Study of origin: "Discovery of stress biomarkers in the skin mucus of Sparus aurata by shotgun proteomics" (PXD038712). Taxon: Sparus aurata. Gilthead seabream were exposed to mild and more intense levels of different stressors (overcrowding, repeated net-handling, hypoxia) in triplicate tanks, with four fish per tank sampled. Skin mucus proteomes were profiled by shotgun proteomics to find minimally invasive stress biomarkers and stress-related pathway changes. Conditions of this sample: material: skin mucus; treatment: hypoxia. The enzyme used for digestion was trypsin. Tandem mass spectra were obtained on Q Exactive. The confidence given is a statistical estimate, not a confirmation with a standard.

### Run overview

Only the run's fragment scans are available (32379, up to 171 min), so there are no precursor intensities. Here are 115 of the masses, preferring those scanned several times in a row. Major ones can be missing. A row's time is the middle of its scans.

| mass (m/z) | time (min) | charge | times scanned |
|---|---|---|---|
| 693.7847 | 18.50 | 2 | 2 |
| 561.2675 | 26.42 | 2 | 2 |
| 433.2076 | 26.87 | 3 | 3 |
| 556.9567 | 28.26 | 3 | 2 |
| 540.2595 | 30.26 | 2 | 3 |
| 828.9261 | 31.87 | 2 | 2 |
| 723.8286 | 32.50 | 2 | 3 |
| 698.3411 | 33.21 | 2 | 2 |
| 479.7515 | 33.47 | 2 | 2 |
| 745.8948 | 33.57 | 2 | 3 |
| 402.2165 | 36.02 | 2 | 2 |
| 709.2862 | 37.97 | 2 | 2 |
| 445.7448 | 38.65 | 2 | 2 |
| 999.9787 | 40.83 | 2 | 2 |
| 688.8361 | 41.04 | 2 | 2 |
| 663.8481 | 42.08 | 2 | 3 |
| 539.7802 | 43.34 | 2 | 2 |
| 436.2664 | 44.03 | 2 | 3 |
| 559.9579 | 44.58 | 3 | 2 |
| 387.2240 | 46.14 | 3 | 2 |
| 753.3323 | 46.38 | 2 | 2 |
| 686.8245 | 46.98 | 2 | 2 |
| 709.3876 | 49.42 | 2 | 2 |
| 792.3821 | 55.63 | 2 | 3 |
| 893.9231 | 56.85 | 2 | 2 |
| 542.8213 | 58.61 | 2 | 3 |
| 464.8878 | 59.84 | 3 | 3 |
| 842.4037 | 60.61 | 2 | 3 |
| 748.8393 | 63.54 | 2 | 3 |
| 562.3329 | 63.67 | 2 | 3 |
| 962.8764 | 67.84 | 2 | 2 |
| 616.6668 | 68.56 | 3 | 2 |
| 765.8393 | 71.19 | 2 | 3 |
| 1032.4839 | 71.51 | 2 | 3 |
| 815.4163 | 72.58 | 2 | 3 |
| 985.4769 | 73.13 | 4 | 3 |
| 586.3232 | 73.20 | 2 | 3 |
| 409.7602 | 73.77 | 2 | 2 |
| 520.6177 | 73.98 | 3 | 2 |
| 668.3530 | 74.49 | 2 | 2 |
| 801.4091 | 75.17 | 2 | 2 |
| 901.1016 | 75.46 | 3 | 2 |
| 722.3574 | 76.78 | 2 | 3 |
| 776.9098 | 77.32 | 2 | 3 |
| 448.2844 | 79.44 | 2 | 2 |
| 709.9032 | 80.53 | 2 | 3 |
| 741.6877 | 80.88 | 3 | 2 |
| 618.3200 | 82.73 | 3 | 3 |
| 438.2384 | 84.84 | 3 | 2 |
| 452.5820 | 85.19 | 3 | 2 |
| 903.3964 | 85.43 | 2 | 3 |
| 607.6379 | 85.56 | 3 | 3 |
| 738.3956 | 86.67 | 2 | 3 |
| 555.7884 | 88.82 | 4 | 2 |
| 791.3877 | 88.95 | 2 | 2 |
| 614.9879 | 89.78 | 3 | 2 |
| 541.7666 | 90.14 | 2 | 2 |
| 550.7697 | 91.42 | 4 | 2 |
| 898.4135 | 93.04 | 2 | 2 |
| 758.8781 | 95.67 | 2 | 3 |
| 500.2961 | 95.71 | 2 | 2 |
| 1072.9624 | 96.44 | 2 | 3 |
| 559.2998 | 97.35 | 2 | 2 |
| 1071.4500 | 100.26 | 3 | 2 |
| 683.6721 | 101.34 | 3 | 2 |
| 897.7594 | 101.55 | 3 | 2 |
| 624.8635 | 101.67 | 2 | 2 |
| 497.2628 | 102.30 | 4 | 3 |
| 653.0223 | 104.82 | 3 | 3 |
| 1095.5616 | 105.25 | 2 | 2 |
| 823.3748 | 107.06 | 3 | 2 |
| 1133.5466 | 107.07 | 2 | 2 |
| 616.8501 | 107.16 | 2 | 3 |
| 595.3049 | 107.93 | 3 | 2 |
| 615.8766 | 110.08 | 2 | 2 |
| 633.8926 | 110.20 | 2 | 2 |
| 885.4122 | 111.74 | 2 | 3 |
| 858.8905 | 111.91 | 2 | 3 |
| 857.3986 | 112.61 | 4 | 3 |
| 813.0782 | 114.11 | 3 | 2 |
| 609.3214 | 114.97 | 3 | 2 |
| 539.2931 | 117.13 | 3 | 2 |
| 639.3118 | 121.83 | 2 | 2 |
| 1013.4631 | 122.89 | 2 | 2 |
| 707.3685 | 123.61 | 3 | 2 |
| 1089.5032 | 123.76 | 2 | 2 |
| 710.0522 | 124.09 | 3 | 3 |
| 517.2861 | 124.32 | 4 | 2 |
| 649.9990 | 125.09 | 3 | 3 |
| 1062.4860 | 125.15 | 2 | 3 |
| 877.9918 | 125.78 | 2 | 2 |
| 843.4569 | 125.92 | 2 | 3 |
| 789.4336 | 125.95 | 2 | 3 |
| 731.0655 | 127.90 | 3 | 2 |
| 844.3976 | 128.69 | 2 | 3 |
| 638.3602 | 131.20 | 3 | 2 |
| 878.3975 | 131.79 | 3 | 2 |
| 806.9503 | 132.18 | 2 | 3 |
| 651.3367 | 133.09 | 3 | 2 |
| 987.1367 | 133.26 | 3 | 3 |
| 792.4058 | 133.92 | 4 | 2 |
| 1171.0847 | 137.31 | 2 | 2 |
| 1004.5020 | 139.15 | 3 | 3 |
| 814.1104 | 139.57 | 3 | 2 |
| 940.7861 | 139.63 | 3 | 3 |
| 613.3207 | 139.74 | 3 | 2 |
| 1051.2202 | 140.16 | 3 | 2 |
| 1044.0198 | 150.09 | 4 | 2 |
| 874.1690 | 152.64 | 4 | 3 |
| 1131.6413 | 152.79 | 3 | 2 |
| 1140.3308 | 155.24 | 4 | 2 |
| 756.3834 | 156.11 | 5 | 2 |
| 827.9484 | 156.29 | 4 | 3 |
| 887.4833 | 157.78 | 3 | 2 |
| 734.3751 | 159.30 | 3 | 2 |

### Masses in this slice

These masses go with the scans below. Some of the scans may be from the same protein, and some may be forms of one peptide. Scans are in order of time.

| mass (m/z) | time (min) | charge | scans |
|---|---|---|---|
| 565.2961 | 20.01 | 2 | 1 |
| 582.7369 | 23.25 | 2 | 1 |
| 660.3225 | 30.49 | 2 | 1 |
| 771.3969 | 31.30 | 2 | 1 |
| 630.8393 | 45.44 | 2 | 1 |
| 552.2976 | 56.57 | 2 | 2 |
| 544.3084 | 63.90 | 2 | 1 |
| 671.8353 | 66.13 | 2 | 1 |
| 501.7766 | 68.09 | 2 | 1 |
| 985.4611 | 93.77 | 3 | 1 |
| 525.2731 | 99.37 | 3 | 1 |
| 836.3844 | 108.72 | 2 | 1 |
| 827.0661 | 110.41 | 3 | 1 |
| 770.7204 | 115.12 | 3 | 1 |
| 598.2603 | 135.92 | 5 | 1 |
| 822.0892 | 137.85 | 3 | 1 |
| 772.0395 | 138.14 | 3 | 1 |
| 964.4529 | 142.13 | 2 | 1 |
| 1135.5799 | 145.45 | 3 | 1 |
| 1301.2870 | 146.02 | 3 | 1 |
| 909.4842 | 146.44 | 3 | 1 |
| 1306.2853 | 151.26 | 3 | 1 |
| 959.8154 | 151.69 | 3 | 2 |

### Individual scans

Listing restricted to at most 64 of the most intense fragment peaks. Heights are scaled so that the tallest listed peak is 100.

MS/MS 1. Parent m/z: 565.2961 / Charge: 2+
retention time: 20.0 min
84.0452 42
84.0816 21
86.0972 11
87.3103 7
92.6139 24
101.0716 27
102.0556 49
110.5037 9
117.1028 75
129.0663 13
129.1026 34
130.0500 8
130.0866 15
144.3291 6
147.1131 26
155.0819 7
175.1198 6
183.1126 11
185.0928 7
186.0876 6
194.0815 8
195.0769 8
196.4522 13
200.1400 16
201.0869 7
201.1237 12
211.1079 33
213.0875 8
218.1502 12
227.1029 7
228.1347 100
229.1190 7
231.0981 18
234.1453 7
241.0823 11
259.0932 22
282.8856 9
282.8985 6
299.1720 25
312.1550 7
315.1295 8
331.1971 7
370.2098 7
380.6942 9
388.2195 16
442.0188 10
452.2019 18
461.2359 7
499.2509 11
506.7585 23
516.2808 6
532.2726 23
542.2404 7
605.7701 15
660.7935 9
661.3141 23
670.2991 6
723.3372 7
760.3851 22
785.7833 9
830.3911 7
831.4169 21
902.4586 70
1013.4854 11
Best hit: VQAAVEANEAK - 99%
Fragment ions: {"imm E-H2O": 84.0452, "imm K-NH3": 84.0816, "imm Q": 101.0716, "imm E": 102.0556, "y1-H2O": 129.1026, "y1-NH3": 130.0866, "y1": 147.1131, "AN internal": 186.0876, "a2": 200.1400, "EA internal": 201.0869, "y2-NH3": 201.1237, "b2-NH3": 211.1079, "y2": 218.1502, "b2": 228.1347, "VE internal": 229.1190, "b3": 299.1720, "EAN internal": 315.1295, "b4": 370.2098, "y7 2+": 380.6942, "y4": 461.2359, "y10-H2O 2+": 506.7585, "y5": 532.2726, "y6": 661.3141, "y7": 760.3851, "y8": 831.4169, "y9": 902.4586, "y10-NH3": 1013.4854}

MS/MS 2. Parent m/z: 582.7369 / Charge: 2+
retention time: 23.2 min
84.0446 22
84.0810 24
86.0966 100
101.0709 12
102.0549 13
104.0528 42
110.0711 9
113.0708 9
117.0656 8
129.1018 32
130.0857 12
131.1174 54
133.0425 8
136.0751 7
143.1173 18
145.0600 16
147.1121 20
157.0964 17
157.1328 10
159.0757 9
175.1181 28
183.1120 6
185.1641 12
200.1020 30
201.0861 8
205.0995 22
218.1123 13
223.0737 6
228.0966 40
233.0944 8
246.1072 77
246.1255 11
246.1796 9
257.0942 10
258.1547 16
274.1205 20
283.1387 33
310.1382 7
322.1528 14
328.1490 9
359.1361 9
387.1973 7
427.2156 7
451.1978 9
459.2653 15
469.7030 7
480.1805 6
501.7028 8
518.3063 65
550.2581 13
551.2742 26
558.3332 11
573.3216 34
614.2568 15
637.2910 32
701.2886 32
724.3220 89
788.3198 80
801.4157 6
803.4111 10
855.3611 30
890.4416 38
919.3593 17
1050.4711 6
Best hit: SGTMSSYEM(ox)R - 99%
Fragment ions: {"imm E-H2O": 84.0446, "imm E": 102.0549, "imm M": 104.0528, "a2": 117.0656, "imm Y": 136.0751, "b2": 145.0600, "y1": 175.1181, "a3": 218.1123, "b3-H2O": 228.0966, "b3": 246.1072, "y2-CH4SO": 258.1547, "y2": 322.1528, "b4-H2O": 359.1361, "y3-CH4SO": 387.1973, "y3": 451.1978, "y8-H2O 2+": 501.7028, "y4-CH4SO": 550.2581, "y4": 614.2568, "y5-CH4SO": 637.2910, "y5": 701.2886, "y6-CH4SO": 724.3220, "y6": 788.3198, "y7-CH4SO": 855.3611, "y7": 919.3593}
Looks chimeric with: LC(cam)STEPTEVK (2+, m/z 582.28): y1 147.1121, y2 246.1796, b2 274.1205, y5 573.3216, y7 803.4111, y8 890.4416, y9 1050.4711

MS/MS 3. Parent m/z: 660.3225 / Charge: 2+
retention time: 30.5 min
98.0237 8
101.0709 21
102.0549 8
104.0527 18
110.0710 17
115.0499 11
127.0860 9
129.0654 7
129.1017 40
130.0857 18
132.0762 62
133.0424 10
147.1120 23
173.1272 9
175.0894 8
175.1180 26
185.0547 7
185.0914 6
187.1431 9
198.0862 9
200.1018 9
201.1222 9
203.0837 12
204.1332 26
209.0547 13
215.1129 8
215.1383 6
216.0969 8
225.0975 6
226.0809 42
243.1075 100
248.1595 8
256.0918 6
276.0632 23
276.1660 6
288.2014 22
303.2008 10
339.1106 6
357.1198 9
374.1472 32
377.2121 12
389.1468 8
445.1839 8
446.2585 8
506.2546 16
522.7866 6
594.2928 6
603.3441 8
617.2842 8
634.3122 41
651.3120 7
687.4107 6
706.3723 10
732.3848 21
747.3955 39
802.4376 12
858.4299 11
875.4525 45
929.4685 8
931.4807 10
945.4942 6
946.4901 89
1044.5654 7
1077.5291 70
Best hit: NQMAQIQETTR - 99%
Fragment ions: {"imm Q": 101.0709, "imm E": 102.0549, "imm M": 104.0527, "MA-CO internal": 175.0894, "y1": 175.1180, "AQ internal": 200.1018, "MA internal": 203.0837, "a2": 215.1129, "b2-H2O": 225.0975, "b2-NH3": 226.0809, "b2": 243.1075, "y2": 276.1660, "b3-NH3": 357.1198, "b3": 374.1472, "y3": 377.2121, "b4": 445.1839, "y4": 506.2546, "y10-H2O 2+": 594.2928, "y5-NH3": 617.2842, "y5": 634.3122, "p-H2O 2+": 651.3120, "y6": 747.3955, "y7-NH3": 858.4299, "y7": 875.4525, "y8-NH3": 929.4685, "y8": 946.4901, "y9": 1077.5291}

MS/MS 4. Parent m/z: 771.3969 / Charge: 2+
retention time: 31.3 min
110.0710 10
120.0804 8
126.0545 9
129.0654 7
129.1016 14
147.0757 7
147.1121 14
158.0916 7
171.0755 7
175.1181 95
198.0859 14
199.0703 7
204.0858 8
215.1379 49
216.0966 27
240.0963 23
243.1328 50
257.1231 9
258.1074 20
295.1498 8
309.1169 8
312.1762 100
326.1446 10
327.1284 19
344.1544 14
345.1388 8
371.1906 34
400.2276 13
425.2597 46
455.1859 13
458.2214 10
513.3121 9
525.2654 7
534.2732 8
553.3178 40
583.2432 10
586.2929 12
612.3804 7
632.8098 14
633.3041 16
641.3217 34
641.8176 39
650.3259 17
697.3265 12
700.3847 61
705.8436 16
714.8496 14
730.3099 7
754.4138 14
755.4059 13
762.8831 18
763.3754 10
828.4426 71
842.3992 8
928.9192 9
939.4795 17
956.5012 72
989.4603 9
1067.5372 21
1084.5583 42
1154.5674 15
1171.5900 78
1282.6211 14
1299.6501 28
Best hit: IEQSQQQFQIHR - 99%
Fragment ions: {"imm H": 110.0710, "imm F": 120.0804, "y1-NH3": 158.0916, "y1": 175.1181, "QS-H2O internal": 198.0859, "a2": 215.1379, "QS internal": 216.0966, "EQ-H2O internal": 240.0963, "b2": 243.1328, "QQ internal": 257.1231, "EQ internal": 258.1074, "y2-NH3": 295.1498, "y2": 312.1762, "QSQ-H2O internal": 326.1446, "EQS-H2O internal": 327.1284, "QSQ internal": 344.1544, "EQS internal": 345.1388, "b3": 371.1906, "y3": 425.2597, "b4": 458.2214, "y8-NH3 2+": 534.2732, "y4": 553.3178, "y9 2+": 586.2929, "y10-H2O 2+": 641.3217, "y10-NH3 2+": 641.8176, "y10 2+": 650.3259, "y5": 700.3847, "y11-H2O 2+": 705.8436, "y11 2+": 714.8496, "p-NH3 2+": 762.8831, "y6": 828.4426, "b7": 842.3992, "y7-NH3": 939.4795, "y7": 956.5012, "b8": 989.4603, "y8-NH3": 1067.5372, "y8": 1084.5583, "y9-NH3": 1154.5674, "y9": 1171.5900, "y10-NH3": 1282.6211, "y10": 1299.6501}

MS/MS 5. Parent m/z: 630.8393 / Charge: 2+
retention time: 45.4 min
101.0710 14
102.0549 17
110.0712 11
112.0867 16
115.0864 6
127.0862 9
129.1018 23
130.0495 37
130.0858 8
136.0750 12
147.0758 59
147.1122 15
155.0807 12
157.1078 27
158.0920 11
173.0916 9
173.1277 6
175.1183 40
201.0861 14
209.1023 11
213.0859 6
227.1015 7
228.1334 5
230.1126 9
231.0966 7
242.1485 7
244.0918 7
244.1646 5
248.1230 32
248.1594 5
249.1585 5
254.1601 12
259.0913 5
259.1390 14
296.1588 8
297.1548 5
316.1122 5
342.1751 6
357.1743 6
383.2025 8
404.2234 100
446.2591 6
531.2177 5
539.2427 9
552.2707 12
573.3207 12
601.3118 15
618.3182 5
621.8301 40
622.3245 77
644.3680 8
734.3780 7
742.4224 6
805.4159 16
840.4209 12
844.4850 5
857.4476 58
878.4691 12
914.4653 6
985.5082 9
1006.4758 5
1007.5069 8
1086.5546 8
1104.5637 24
Best hit: RPEFIVDGATR - 99%
Fragment ions: {"imm E": 102.0549, "imm R-NH3": 112.0867, "AT-H2O internal": 155.0807, "y1-H2O": 157.1078, "y1-NH3": 158.0920, "AT internal": 173.0916, "y1": 175.1183, "PE internal": 227.1015, "GAT internal": 230.1126, "DGA internal": 244.0918, "b2": 254.1601, "y2-NH3": 259.1390, "b3": 383.2025, "y4": 404.2234, "y6": 618.3182, "p-H2O 2+": 621.8301, "p-NH3 2+": 622.3245, "b6": 742.4224, "b7-NH3": 840.4209, "b7": 857.4476, "y8": 878.4691, "b8": 914.4653, "b9": 985.5082, "y9": 1007.5069, "b10": 1086.5546, "y10": 1104.5637}

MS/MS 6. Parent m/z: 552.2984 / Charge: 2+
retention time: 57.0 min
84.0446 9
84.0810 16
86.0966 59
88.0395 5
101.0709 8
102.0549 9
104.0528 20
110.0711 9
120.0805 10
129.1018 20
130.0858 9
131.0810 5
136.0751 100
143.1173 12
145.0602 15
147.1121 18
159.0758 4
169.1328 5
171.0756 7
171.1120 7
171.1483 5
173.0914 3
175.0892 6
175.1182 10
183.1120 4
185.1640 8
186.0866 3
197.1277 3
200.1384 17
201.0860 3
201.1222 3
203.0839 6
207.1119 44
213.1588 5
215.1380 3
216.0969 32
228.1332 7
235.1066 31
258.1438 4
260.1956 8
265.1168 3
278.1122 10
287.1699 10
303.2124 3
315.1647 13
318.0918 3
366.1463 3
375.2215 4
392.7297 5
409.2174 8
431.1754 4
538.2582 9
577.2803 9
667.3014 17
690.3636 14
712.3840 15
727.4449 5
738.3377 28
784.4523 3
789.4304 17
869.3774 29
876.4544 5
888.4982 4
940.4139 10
Best hit: SGAVVLSDDLK - 99%
Fragment ions: {"imm K-NH3": 84.0810, "imm L/I": 86.0966, "imm D": 88.0395, "y1-H2O": 129.1018, "y1-NH3": 130.0858, "b2": 145.0602, "y1": 147.1121, "b3": 216.0969, "GAV internal": 228.1332, "y2": 260.1956, "a4": 287.1699, "b4": 315.1647, "SDD internal": 318.0918, "y3": 375.2215, "LSDD internal": 431.1754, "y5": 577.2803, "y6": 690.3636, "y7": 789.4304, "y8": 888.4982}
Looks chimeric with: YAMAEEFSR (2+, m/z 552.24): y1 175.1182, b2 235.1066, b3 366.1463, y3 409.2174, y4 538.2582, y5 667.3014, y6 738.3377, y7 869.3774, y8 940.4139

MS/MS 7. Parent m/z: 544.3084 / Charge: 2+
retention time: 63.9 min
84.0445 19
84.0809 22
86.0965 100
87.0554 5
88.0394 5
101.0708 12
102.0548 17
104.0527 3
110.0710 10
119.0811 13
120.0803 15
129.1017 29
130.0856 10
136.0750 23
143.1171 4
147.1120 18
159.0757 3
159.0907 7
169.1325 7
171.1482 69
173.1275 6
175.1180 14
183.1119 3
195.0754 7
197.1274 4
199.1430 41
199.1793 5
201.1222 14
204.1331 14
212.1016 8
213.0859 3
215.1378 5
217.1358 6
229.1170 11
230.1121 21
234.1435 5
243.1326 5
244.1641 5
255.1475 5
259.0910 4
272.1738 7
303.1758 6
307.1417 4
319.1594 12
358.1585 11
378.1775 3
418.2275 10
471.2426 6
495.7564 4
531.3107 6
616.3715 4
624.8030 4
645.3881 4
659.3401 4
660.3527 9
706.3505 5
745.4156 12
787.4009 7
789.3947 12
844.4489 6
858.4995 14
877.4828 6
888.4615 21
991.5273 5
Best hit: TQLSILEQR - 80%
Fragment ions: {"imm E-H2O": 84.0445, "imm L/I": 86.0965, "imm Q": 101.0708, "imm E": 102.0548, "y1": 175.1180, "b2-H2O": 212.1016, "b2-NH3": 213.0859, "b2": 230.1121, "y2": 303.1758, "y6": 745.4156, "y7": 858.4995}

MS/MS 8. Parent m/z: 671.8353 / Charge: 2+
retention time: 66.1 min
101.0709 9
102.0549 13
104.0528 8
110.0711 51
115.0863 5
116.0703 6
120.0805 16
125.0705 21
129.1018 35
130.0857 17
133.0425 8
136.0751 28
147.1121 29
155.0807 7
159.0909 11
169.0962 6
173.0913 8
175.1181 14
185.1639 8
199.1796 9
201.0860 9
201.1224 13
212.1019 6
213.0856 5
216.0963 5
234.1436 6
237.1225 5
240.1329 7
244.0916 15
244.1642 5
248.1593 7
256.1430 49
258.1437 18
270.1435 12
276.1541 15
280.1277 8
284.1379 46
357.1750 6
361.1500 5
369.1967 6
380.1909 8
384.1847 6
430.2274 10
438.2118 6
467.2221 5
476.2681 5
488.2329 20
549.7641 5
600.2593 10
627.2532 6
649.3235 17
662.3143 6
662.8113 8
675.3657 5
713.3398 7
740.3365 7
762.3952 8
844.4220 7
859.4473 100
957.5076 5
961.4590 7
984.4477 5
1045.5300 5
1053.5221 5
Best hit: EAPWPSAQSEIK - 90% / EAPWPSAQSIEK - 10%
The peaks leave doubt about the order of one residue pair.
Fragment ions (best match): {"imm Q": 101.0709, "a1": 102.0549, "y1-H2O": 129.1018, "y1-NH3": 130.0857, "y1": 147.1121, "imm W": 159.0909, "a2": 173.0913, "b2": 201.0860, "a3": 270.1435, "b3-H2O": 280.1277, "PSAQ internal": 384.1847, "y8 2+": 430.2274, "y4": 476.2681, "PSAQSE internal": 600.2593, "y6": 675.3657, "y7": 762.3952, "y8": 859.4473, "y9": 1045.5300}

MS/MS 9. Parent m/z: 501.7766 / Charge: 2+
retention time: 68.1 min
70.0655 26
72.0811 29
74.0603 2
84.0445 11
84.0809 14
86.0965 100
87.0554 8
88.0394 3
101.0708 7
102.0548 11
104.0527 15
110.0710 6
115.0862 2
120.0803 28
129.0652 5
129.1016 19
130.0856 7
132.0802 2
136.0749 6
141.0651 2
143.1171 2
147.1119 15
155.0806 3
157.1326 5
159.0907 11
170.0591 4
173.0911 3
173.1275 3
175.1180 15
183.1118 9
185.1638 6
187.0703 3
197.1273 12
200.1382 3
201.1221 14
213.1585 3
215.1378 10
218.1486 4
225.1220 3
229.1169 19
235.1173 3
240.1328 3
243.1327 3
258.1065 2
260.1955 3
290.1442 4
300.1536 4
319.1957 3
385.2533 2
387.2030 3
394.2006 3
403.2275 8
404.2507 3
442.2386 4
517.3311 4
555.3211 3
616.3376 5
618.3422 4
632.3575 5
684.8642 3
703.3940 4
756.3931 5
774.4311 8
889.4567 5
Best hit: LDAADLGSIK - 99%
Fragment ions: {"imm K-NH3": 84.0809, "imm L/I": 86.0965, "imm D": 88.0394, "y1-H2O": 129.1016, "y1-NH3": 130.0856, "y1": 147.1119, "a2": 201.1221, "b2": 229.1169, "DAA internal": 258.1065, "y2": 260.1955, "b3": 300.1536, "y4": 404.2507, "y5": 517.3311, "y6": 632.3575, "y7": 703.3940, "y8": 774.4311, "y9": 889.4567}

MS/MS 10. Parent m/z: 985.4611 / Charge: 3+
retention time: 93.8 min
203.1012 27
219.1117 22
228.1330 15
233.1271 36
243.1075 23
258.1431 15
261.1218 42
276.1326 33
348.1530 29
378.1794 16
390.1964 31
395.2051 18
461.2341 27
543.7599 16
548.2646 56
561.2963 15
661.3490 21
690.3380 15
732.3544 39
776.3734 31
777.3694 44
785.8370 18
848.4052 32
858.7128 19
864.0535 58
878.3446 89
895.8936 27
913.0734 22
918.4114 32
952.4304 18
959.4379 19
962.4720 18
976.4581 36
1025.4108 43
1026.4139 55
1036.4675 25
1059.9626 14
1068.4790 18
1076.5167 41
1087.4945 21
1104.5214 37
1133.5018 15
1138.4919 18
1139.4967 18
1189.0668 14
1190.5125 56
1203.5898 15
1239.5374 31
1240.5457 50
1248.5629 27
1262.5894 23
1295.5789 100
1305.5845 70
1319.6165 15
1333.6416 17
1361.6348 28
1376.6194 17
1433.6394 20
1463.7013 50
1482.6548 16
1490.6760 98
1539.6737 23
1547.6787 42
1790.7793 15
Best hit: no confident match

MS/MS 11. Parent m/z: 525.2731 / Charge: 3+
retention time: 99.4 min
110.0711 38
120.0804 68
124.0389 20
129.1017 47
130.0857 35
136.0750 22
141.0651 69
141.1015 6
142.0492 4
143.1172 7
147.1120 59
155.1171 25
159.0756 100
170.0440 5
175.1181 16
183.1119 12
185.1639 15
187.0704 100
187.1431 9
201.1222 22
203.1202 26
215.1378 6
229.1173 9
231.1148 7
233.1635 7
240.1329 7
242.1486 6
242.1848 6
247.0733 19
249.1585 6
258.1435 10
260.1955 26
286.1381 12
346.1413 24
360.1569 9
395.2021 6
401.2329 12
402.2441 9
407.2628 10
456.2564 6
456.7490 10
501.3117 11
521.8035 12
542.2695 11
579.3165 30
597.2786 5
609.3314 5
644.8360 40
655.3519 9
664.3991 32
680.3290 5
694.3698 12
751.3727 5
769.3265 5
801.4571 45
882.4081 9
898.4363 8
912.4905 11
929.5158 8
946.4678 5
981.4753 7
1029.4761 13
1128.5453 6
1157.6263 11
Best hit: GEVMDLQHGSLFLK - 99%
Fragment ions: {"imm H": 110.0711, "imm F": 120.0804, "y1-H2O": 129.1017, "y1-NH3": 130.0857, "y1": 147.1120, "a2": 159.0756, "SL-H2O internal": 183.1119, "b2": 187.0704, "SL internal": 201.1222, "VM-CO internal": 203.1202, "EV internal": 229.1173, "VM internal": 231.1148, "LQ internal": 242.1486, "y2-H2O": 242.1848, "MD internal": 247.0733, "a3": 258.1435, "y2": 260.1955, "b3": 286.1381, "VMD internal": 346.1413, "EVM internal": 360.1569, "HGSL internal": 395.2021, "y7 2+": 401.2329, "y3": 407.2628, "y8-H2O 2+": 456.2564, "y8-NH3 2+": 456.7490, "y9 2+": 521.8035, "y10 2+": 579.3165, "y11 2+": 644.8360, "y6": 664.3991, "y12 2+": 694.3698, "y7": 801.4571, "y8-NH3": 912.4905, "y8": 929.5158, "y10": 1157.6263}

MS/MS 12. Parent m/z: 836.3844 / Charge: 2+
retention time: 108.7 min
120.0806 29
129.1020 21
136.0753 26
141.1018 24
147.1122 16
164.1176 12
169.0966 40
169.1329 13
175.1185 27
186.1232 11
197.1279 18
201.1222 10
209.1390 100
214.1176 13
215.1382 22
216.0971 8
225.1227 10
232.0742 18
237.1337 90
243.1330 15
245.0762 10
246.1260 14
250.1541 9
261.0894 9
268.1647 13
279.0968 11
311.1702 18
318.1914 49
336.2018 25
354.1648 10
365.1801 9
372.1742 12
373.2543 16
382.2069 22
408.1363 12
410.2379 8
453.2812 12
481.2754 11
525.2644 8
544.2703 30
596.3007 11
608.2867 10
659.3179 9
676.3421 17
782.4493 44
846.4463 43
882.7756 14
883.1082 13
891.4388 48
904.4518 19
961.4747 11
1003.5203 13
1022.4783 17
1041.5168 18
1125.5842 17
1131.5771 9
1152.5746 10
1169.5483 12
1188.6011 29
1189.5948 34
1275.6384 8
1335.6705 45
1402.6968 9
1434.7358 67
Best hit: ELEMFMPSVSGSETK - 90%
Fragment ions: {"imm F": 120.0806, "y1-H2O": 129.1020, "y1": 147.1122, "a2": 215.1382, "b2-H2O": 225.1227, "b2": 243.1330, "b3-H2O": 354.1648, "b3": 372.1742, "y6": 608.2867, "y9": 891.4388, "y10": 1022.4783, "y11": 1169.5483}

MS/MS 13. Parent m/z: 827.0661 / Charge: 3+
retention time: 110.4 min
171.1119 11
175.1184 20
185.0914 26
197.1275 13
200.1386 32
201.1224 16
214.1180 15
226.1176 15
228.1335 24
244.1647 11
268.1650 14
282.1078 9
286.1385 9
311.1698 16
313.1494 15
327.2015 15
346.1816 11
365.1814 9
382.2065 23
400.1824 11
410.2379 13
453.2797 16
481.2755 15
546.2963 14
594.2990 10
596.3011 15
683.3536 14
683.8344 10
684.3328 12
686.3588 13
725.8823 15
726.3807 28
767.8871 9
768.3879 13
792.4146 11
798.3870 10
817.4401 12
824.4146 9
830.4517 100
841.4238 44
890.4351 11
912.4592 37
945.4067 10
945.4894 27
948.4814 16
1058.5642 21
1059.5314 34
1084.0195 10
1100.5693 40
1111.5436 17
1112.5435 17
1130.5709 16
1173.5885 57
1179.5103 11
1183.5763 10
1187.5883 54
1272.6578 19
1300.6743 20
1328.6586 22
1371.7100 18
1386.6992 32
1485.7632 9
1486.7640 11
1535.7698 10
Best hit: SPQSSSEELYALGAFAGTHTVNGR - 99%
Fragment ions: {"y1": 175.1184, "b2": 185.0914, "b3": 313.1494, "y3": 346.1816, "b4": 400.1824, "y5": 546.2963, "y12 2+": 594.2990, "y6": 683.3536, "y14 2+": 686.3588, "y15 2+": 767.8871, "y15 2+ isotope": 768.3879, "y8": 841.4238, "y9": 912.4592, "b9": 945.4067, "y10": 1059.5314, "y21 2+": 1084.0195, "y11-H2O": 1112.5435, "y11": 1130.5709, "b11": 1179.5103, "y12": 1187.5883, "y13": 1300.6743, "y14": 1371.7100}

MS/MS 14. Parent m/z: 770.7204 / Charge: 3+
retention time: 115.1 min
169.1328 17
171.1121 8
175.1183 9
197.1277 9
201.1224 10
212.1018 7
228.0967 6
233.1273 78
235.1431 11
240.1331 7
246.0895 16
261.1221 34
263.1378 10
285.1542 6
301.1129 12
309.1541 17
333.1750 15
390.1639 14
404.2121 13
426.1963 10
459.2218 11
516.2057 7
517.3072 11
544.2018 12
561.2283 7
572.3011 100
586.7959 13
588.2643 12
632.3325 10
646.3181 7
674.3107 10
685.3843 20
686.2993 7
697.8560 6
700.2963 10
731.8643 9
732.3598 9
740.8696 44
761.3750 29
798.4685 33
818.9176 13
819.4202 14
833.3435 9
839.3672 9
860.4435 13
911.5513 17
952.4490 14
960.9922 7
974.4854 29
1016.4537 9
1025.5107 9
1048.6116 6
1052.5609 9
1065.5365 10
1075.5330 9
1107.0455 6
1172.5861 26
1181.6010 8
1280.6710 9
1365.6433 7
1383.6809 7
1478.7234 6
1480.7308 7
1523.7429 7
Best hit: PYEGNILEADC(cam)HILIPAAGEK - 99%
Fragment ions: {"a2": 233.1273, "PAA internal": 240.1331, "b2": 261.1221, "GNI internal": 285.1542, "EGN internal": 301.1129, "y3": 333.1750, "b3": 390.1639, "y4": 404.2121, "PAAGE internal": 426.1963, "b5-NH3": 544.2018, "b5": 561.2283, "y6": 572.3011, "a6": 646.3181, "b6": 674.3107, "y7": 685.3843, "y13 2+": 697.8560, "b12 2+": 700.2963, "y8": 798.4685, "y15 2+": 818.9176, "y15 2+ isotope": 819.4202, "y9": 911.5513, "y18 2+": 960.9922, "y19 2+": 1025.5107, "y10": 1048.6116, "y20 2+": 1107.0455, "y14": 1523.7429}

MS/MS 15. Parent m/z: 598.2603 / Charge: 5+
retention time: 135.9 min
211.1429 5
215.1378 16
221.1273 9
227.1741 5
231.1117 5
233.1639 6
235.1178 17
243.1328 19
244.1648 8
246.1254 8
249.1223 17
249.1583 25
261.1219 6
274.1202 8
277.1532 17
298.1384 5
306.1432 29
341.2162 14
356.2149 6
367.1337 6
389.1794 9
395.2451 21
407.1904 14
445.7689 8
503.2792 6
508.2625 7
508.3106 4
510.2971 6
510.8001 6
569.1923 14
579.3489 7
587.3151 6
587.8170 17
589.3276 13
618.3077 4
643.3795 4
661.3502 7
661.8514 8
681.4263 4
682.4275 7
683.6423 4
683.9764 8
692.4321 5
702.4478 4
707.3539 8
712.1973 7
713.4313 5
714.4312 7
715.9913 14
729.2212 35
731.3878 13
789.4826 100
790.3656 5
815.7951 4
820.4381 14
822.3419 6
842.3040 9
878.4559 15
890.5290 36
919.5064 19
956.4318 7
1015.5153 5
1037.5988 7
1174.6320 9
Best hit: LC(cam)SDHNDPHMC(cam)DFIETHFLDEQVK - 90%
Fragment ions: {"a2": 246.1254, "b2": 274.1202, "y4": 503.2792, "y8 2+": 508.2625, "y5": 618.3077, "y16 3+": 683.6423, "y16 3+ isotope": 683.9764, "y17 3+": 715.9913, "y6": 731.3878, "b7": 842.3040, "y7": 878.4559, "y15 2+": 956.4318, "y8": 1015.5153}
Looks chimeric with: TGFTPLATFLK (2+, m/z 598.34): b3 306.1432, b4 407.1904, y4 508.3106, y5 579.3489, y6 692.4321, y7 789.4826, y8 890.5290, y9 1037.5988

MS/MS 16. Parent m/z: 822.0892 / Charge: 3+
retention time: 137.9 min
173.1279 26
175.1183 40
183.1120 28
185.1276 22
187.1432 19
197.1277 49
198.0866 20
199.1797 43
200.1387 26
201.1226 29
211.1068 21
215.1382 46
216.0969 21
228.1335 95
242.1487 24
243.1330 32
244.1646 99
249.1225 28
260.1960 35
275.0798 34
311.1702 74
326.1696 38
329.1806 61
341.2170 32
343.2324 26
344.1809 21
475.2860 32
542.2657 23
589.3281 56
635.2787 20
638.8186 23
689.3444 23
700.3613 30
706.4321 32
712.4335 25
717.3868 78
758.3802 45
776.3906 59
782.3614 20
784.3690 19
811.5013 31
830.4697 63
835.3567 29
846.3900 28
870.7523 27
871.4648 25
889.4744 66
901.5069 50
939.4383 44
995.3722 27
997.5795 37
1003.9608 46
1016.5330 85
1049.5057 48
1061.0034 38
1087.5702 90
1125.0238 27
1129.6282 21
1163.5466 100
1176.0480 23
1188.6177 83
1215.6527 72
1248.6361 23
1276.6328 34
Best hit: EFTRLELC(cam)NLTADALQNSQLK - 99%
Fragment ions: {"AL internal": 185.1276, "LT-CO internal": 187.1432, "LT-H2O internal": 197.1277, "SQ-H2O internal": 198.0866, "NL-CO internal": 200.1387, "LT internal": 215.1382, "SQ internal": 216.0969, "NL internal": 228.1335, "LQ internal": 242.1487, "LE internal": 243.1330, "a2": 249.1225, "y2": 260.1960, "C(cam)N internal": 275.0798, "NLT-H2O internal": 311.1702, "NLT internal": 329.1806, "y4": 475.2860, "y5": 589.3281, "b10 2+": 638.8186, "b11 2+": 689.3444, "y6-NH3": 700.3613, "y6": 717.3868, "b6-H2O": 758.3802, "b6": 776.3906, "y7": 830.4697, "b7-H2O": 871.4648, "b7": 889.4744, "y8": 901.5069, "y9": 1016.5330, "b8": 1049.5057, "y10": 1087.5702, "b9": 1163.5466, "y11": 1188.6177, "a10": 1248.6361, "b10": 1276.6328}

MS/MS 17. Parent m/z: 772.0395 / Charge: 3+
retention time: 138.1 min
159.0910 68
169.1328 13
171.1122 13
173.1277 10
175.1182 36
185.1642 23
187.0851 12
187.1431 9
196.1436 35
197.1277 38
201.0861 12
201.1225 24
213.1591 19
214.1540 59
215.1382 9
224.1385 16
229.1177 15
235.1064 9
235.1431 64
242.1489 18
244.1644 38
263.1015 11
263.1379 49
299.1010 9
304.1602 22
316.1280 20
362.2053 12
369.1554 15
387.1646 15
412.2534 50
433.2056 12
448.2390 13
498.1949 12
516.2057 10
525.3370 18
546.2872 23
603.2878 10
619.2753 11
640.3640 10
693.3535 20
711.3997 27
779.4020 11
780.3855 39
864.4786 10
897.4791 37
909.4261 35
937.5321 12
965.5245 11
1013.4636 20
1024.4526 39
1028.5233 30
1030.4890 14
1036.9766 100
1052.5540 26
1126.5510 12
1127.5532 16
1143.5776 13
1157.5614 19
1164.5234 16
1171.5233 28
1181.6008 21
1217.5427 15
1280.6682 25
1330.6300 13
Best hit: QLPFRSDEGLFDESFIEER - 99%
Fragment ions: {"y1": 175.1182, "a2": 214.1540, "b2-H2O": 224.1385, "b2": 242.1489, "y2": 304.1602, "y3": 433.2056, "y4": 546.2872, "PFRSD internal": 603.2878, "y5": 693.3535, "y6": 780.3855, "y7": 909.4261, "b9-NH3": 1013.4636, "y8": 1024.4526, "b9": 1030.4890, "y17 2+": 1036.9766, "b10-NH3": 1126.5510, "b10-NH3 isotope": 1127.5532, "b10": 1143.5776, "y9": 1171.5233}

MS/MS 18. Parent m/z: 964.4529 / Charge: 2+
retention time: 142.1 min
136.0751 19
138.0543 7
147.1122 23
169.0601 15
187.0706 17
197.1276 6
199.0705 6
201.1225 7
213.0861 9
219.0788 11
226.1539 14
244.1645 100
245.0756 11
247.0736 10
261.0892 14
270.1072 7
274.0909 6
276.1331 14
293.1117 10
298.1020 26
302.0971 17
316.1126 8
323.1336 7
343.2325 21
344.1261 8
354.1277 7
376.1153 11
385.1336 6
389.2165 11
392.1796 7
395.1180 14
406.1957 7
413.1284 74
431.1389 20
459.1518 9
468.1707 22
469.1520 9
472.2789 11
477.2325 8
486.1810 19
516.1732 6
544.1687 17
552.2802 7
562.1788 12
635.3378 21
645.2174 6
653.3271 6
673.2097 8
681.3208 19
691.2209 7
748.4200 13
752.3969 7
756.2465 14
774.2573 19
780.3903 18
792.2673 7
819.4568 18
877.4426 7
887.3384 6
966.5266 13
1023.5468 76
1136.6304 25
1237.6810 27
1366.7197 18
Best hit: EGEDMETIGFALYEVPK - 99%
Fragment ions: {"imm Y": 136.0751, "y1": 147.1122, "b2-H2O": 169.0601, "b2": 187.0706, "VP internal": 197.1276, "DM-CO internal": 219.0788, "y2-H2O": 226.1539, "y2": 244.1645, "ED internal": 245.0756, "DM internal": 247.0736, "ME internal": 261.0892, "GFA internal": 276.1331, "YE internal": 293.1117, "b3-H2O": 298.1020, "GED internal": 302.0971, "b3": 316.1126, "y3": 343.2325, "EDM internal": 376.1153, "IGFA internal": 389.2165, "YEV internal": 392.1796, "LYE internal": 406.1957, "b4-H2O": 413.1284, "b4": 431.1389, "y4": 472.2789, "ALYE internal": 477.2325, "b5-H2O": 544.1687, "b5": 562.1788, "y5": 635.3378, "b6-H2O": 673.2097, "b6": 691.2209, "y6": 748.4200, "b7-H2O": 774.2573, "b7": 792.2673, "y7": 819.4568, "b8-H2O": 887.3384, "y8": 966.5266, "y9": 1023.5468, "y10": 1136.6304, "y11": 1237.6810, "y12": 1366.7197}

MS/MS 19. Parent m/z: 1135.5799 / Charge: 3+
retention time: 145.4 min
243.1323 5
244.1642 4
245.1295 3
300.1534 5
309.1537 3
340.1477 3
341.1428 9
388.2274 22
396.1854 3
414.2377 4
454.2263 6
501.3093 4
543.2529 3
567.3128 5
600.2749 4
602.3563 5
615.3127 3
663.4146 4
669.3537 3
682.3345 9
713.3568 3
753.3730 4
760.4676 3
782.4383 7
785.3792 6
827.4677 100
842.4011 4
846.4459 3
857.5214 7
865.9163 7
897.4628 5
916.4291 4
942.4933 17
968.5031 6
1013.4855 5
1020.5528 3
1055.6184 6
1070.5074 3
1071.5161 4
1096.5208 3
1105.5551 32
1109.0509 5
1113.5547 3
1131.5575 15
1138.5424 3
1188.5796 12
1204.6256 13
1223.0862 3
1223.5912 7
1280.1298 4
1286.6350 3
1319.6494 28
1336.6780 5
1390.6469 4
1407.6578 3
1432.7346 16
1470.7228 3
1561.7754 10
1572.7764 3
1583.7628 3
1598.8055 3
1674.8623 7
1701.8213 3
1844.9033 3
Best hit: SKPQDLLDAYGPPSNFLEIDVYDPQTIGVGR - 90%
Fragment ions: {"LE internal": 243.1323, "LDA internal": 300.1534, "PQD internal": 341.1428, "y4": 388.2274, "PPSN internal": 396.1854, "y8 2+": 414.2377, "PQDL internal": 454.2263, "y5": 501.3093, "PPSNF internal": 543.2529, "PQDLL internal": 567.3128, "y6": 602.3563, "b6": 669.3537, "PQDLLD internal": 682.3345, "b7": 782.4383, "y8": 827.4677, "b16 2+": 865.9163, "b8": 897.4628, "y9": 942.4933, "b9": 968.5031, "y10": 1105.5551, "y20 2+": 1109.0509, "b10-H2O": 1113.5547, "b10": 1131.5575, "b11": 1188.5796, "y11": 1204.6256, "b22-H2O 2+": 1223.0862, "b22-NH3 2+": 1223.5912, "y12": 1319.6494, "y13": 1432.7346, "y14": 1561.7754, "b15": 1583.7628, "y15": 1674.8623}

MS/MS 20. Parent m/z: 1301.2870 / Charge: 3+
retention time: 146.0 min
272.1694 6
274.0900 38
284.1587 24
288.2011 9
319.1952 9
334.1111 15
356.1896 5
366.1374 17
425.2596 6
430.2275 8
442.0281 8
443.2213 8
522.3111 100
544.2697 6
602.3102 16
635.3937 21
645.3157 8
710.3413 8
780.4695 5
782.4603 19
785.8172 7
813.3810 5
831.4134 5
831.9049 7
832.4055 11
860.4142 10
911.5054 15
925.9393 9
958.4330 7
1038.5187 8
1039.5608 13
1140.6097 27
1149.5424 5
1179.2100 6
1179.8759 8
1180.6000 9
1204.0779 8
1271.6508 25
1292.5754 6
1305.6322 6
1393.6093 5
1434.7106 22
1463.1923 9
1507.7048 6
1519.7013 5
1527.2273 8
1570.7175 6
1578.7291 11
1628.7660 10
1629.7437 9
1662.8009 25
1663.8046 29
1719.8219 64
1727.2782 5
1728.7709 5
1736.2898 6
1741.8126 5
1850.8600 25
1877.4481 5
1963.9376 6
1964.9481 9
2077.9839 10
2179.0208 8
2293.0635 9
Best hit: STLQETTAEGM(ox)QTTLNTNLMGPMYMTQEFLPHLR isolated at M+1 - 90%
Fragment ions: {"b3-H2O": 284.1587, "y2": 288.2011, "y3": 425.2596, "b4": 430.2275, "LNTN internal": 443.2213, "y4": 522.3111, "y5": 635.3937, "y6": 782.4603, "y13 2+": 831.9049, "b8": 832.4055, "y14 2+": 860.4142, "y7": 911.5054, "y15 2+": 925.9393, "y8": 1039.5608, "y9": 1140.6097, "y10": 1271.6508, "y11": 1434.7106, "y27 2+": 1570.7175, "y13": 1662.8009, "y13 isotope": 1663.8046, "y14": 1719.8219, "y30-H2O 2+": 1727.2782, "y30 2+": 1736.2898, "y15": 1850.8600, "y16": 1963.9376, "y16 isotope": 1964.9481, "y17": 2077.9839, "y18": 2179.0208, "y19": 2293.0635}

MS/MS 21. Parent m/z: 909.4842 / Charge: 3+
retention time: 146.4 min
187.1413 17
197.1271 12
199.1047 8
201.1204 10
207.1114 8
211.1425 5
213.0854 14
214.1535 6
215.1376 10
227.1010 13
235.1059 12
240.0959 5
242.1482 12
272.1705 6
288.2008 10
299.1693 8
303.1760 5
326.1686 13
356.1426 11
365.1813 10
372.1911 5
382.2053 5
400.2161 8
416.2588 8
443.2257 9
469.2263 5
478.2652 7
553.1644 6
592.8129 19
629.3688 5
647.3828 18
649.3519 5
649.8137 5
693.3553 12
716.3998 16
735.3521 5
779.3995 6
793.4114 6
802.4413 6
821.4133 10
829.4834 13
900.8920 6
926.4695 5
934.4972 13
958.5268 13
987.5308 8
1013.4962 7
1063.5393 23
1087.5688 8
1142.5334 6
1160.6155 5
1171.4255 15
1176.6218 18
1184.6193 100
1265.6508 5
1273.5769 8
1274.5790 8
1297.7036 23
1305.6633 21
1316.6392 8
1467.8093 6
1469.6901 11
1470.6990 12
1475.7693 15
Best hit: QLFALSAAAEEQGILPEELSNVIQR - 99%
Fragment ions: {"a2": 214.1535, "b2": 242.1482, "QGI internal": 299.1693, "y2": 303.1760, "PEE internal": 356.1426, "b3-NH3": 372.1911, "y3": 416.2588, "b4-NH3": 443.2257, "LPEE internal": 469.2263, "y10 2+": 592.8129, "y5": 629.3688, "y11 2+": 649.3519, "y6": 716.3998, "b8": 802.4413, "y7": 829.4834, "y8": 958.5268, "y9": 1087.5688, "y10": 1184.6193, "y11": 1297.7036, "b13": 1316.6392, "y13": 1467.8093}

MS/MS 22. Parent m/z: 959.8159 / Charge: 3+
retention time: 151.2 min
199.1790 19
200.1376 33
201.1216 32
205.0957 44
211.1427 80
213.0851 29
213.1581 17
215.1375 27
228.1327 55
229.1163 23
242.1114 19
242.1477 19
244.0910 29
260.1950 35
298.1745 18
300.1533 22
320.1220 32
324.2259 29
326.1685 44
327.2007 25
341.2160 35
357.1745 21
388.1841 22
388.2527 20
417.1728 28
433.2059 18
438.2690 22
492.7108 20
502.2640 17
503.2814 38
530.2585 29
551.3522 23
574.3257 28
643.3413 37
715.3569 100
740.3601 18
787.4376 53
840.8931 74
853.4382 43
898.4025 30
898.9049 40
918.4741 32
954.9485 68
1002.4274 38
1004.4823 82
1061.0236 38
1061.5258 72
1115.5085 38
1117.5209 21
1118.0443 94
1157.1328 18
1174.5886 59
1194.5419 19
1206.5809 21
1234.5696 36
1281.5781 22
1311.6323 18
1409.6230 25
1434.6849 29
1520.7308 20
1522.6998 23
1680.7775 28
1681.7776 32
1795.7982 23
Best hit: GFDPLLNLVLDGTIEYMRDPDDQLK - 99%
Fragment ions: {"LN-CO internal": 200.1376, "LD-CO internal": 201.1216, "b2": 205.0957, "PL internal": 211.1427, "DP internal": 213.0851, "LV internal": 213.1581, "TI internal": 215.1375, "LN internal": 228.1327, "LD internal": 229.1163, "QL internal": 242.1477, "DQ internal": 244.0910, "y2": 260.1950, "b3": 320.1220, "PLL internal": 324.2259, "DPL internal": 326.1685, "NLV internal": 327.2007, "LLN internal": 341.2160, "DQL internal": 357.1745, "y3": 388.2527, "b4": 417.1728, "PLLN internal": 438.2690, "a5": 502.2640, "y4": 503.2814, "b5": 530.2585, "PLLNL internal": 551.3522, "b6": 643.3413, "y6": 715.3569, "b7-NH3": 740.3601, "y14 2+": 840.8931, "b8-NH3": 853.4382, "y15 2+": 898.4025, "y15 2+ isotope": 898.9049, "y16 2+": 954.9485, "y17 2+": 1004.4823, "y18 2+": 1061.0236, "y18 2+ isotope": 1061.5258, "y9": 1117.5209, "y19 2+": 1118.0443, "y20 2+": 1174.5886, "y11": 1409.6230, "y12": 1522.6998, "y14": 1680.7775, "y14 isotope": 1681.7776, "y15": 1795.7982}

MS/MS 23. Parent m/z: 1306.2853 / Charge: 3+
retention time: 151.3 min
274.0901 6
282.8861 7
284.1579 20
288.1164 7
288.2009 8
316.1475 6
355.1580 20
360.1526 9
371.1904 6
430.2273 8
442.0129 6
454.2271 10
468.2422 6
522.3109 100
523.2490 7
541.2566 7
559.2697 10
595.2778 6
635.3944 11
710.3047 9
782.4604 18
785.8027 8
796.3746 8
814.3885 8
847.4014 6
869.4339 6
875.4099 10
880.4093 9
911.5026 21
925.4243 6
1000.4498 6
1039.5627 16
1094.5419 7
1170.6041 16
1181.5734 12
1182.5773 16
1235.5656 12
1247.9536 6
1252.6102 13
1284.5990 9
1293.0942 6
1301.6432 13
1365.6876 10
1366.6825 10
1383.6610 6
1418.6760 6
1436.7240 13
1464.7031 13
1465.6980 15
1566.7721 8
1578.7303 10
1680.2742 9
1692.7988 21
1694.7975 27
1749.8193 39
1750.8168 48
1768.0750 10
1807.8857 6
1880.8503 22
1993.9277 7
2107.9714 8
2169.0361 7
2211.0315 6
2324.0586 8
Best hit: STLQETTAEGMQTTLNTNLMGPM(ox)YM(ox)TQEFLPHLR - 70% / STLQETTAEGMQTTLNTNLM(ox)GPMYM(ox)TQEFLPHLR - 10% / STLQETTAEGMQTTLNTNLM(ox)GPM(ox)YMTQEFLPHLR - 5%
The site of the modification is ambiguous.
Fragment ions (best match): {"b3-H2O": 284.1579, "y2": 288.2009, "LQE internal": 371.1904, "b4": 430.2273, "y4": 522.3109, "b5-H2O": 541.2566, "b5": 559.2697, "y5": 635.3944, "y6": 782.4604, "b8-H2O": 814.3885, "y7": 911.5026, "b10-H2O": 1000.4498, "y8": 1039.5627, "y27 2+": 1578.7303, "y13": 1694.7975, "y18": 2211.0315}

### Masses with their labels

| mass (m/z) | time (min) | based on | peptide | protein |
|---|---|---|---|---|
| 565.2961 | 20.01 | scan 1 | VQAAVEANEAK | GAPVD1 |
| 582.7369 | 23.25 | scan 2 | SGTMSSYEM(ox)R | CAPN1 |
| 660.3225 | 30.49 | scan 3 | NQMAQIQETTR | GAPVD1 |
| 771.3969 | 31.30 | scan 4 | IEQSQQQFQIHR | ARFIP1 |
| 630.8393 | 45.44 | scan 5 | RPEFIVDGATR | CAPN1 |
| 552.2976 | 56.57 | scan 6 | SGAVVLSDDLK | ARFIP1 |
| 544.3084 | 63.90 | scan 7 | TQLSILEQR (uncertain) | DHX8, if the peptide is right |
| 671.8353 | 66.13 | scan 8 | EAPWPSAQSEIK | GAPVD1 |
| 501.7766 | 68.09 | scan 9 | LDAADLGSIK | C-factor-like (A0A671YXL5) |
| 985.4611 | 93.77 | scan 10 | unknown | - |
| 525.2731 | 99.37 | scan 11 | GEVMDLQHGSLFLK | LDHA |
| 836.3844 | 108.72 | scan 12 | ELEMFMPSVSGSETK | DHX8 |
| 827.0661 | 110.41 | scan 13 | SPQSSSEELYALGAFAGTHTVNGR | BTD |
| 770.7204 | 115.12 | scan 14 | PYEGNILEADC(cam)HILIPAAGEK | GLUD2 |
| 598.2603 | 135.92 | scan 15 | LC(cam)SDHNDPHMC(cam)DFIETHFLDEQVK | fth1a |
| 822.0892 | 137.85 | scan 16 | EFTRLELC(cam)NLTADALQNSQLK | CAPN1 |
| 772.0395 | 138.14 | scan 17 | QLPFRSDEGLFDESFIEER | SNX12 |
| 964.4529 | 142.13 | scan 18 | EGEDMETIGFALYEVPK | CAPN1 |
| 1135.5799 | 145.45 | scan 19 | SKPQDLLDAYGPPSNFLEIDVYDPQTIGVGR | SNX12 |
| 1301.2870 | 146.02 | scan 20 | STLQETTAEGM(ox)QTTLNTNLMGPMYMTQEFLPHLR isolated at M+1 | a variant or close relative of C-factor-like (A0A671YXL5) |
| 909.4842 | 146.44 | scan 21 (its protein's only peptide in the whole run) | QLFALSAAAEEQGILPEELSNVIQR | GNAI2 (rests on one peptide) |
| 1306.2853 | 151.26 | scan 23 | STLQETTAEGMQTTLNTNLMGPM(ox)YM(ox)TQEFLPHLR (site uncertain) | a variant or close relative of C-factor-like (A0A671YXL5) |
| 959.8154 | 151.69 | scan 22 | GFDPLLNLVLDGTIEYMRDPDDQLK | LSM7 |

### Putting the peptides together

- Scans 1, 3 and 8: 3 peptides of GTPase-activating protein and VPS9 domain-containing protein 1 (GAPVD1, A0A671UMW0). These scans cover residues 246-256, 1183-1193 and 1378-1389 of its 1485 residues.
- Scans 2, 5, 16 and 18: 4 peptides of Calpain-1 catalytic subunit (CAPN1, A0A671V5F1). These scans cover residues 90-100, 340-360, 425-441 and 623-632 of its 705 residues.
- Scans 4 and 6: 2 peptides of ADP-ribosylation factor interacting protein 1 (arfaptin 1) (ARFIP1, A0A671XL73). These scans cover residues 242-252 and 424-435 of its 507 residues.
- Scans 9, 20 and 23: 2 peptides of C-factor-like (LOC115575887, A0A671YXL5) or of its close relatives.
- Scans 17 and 19: 2 peptides of Sorting nexin 12 (SNX12, A0A671VAL4). These scans cover residues 12-42 and 99-117 of its 160 residues.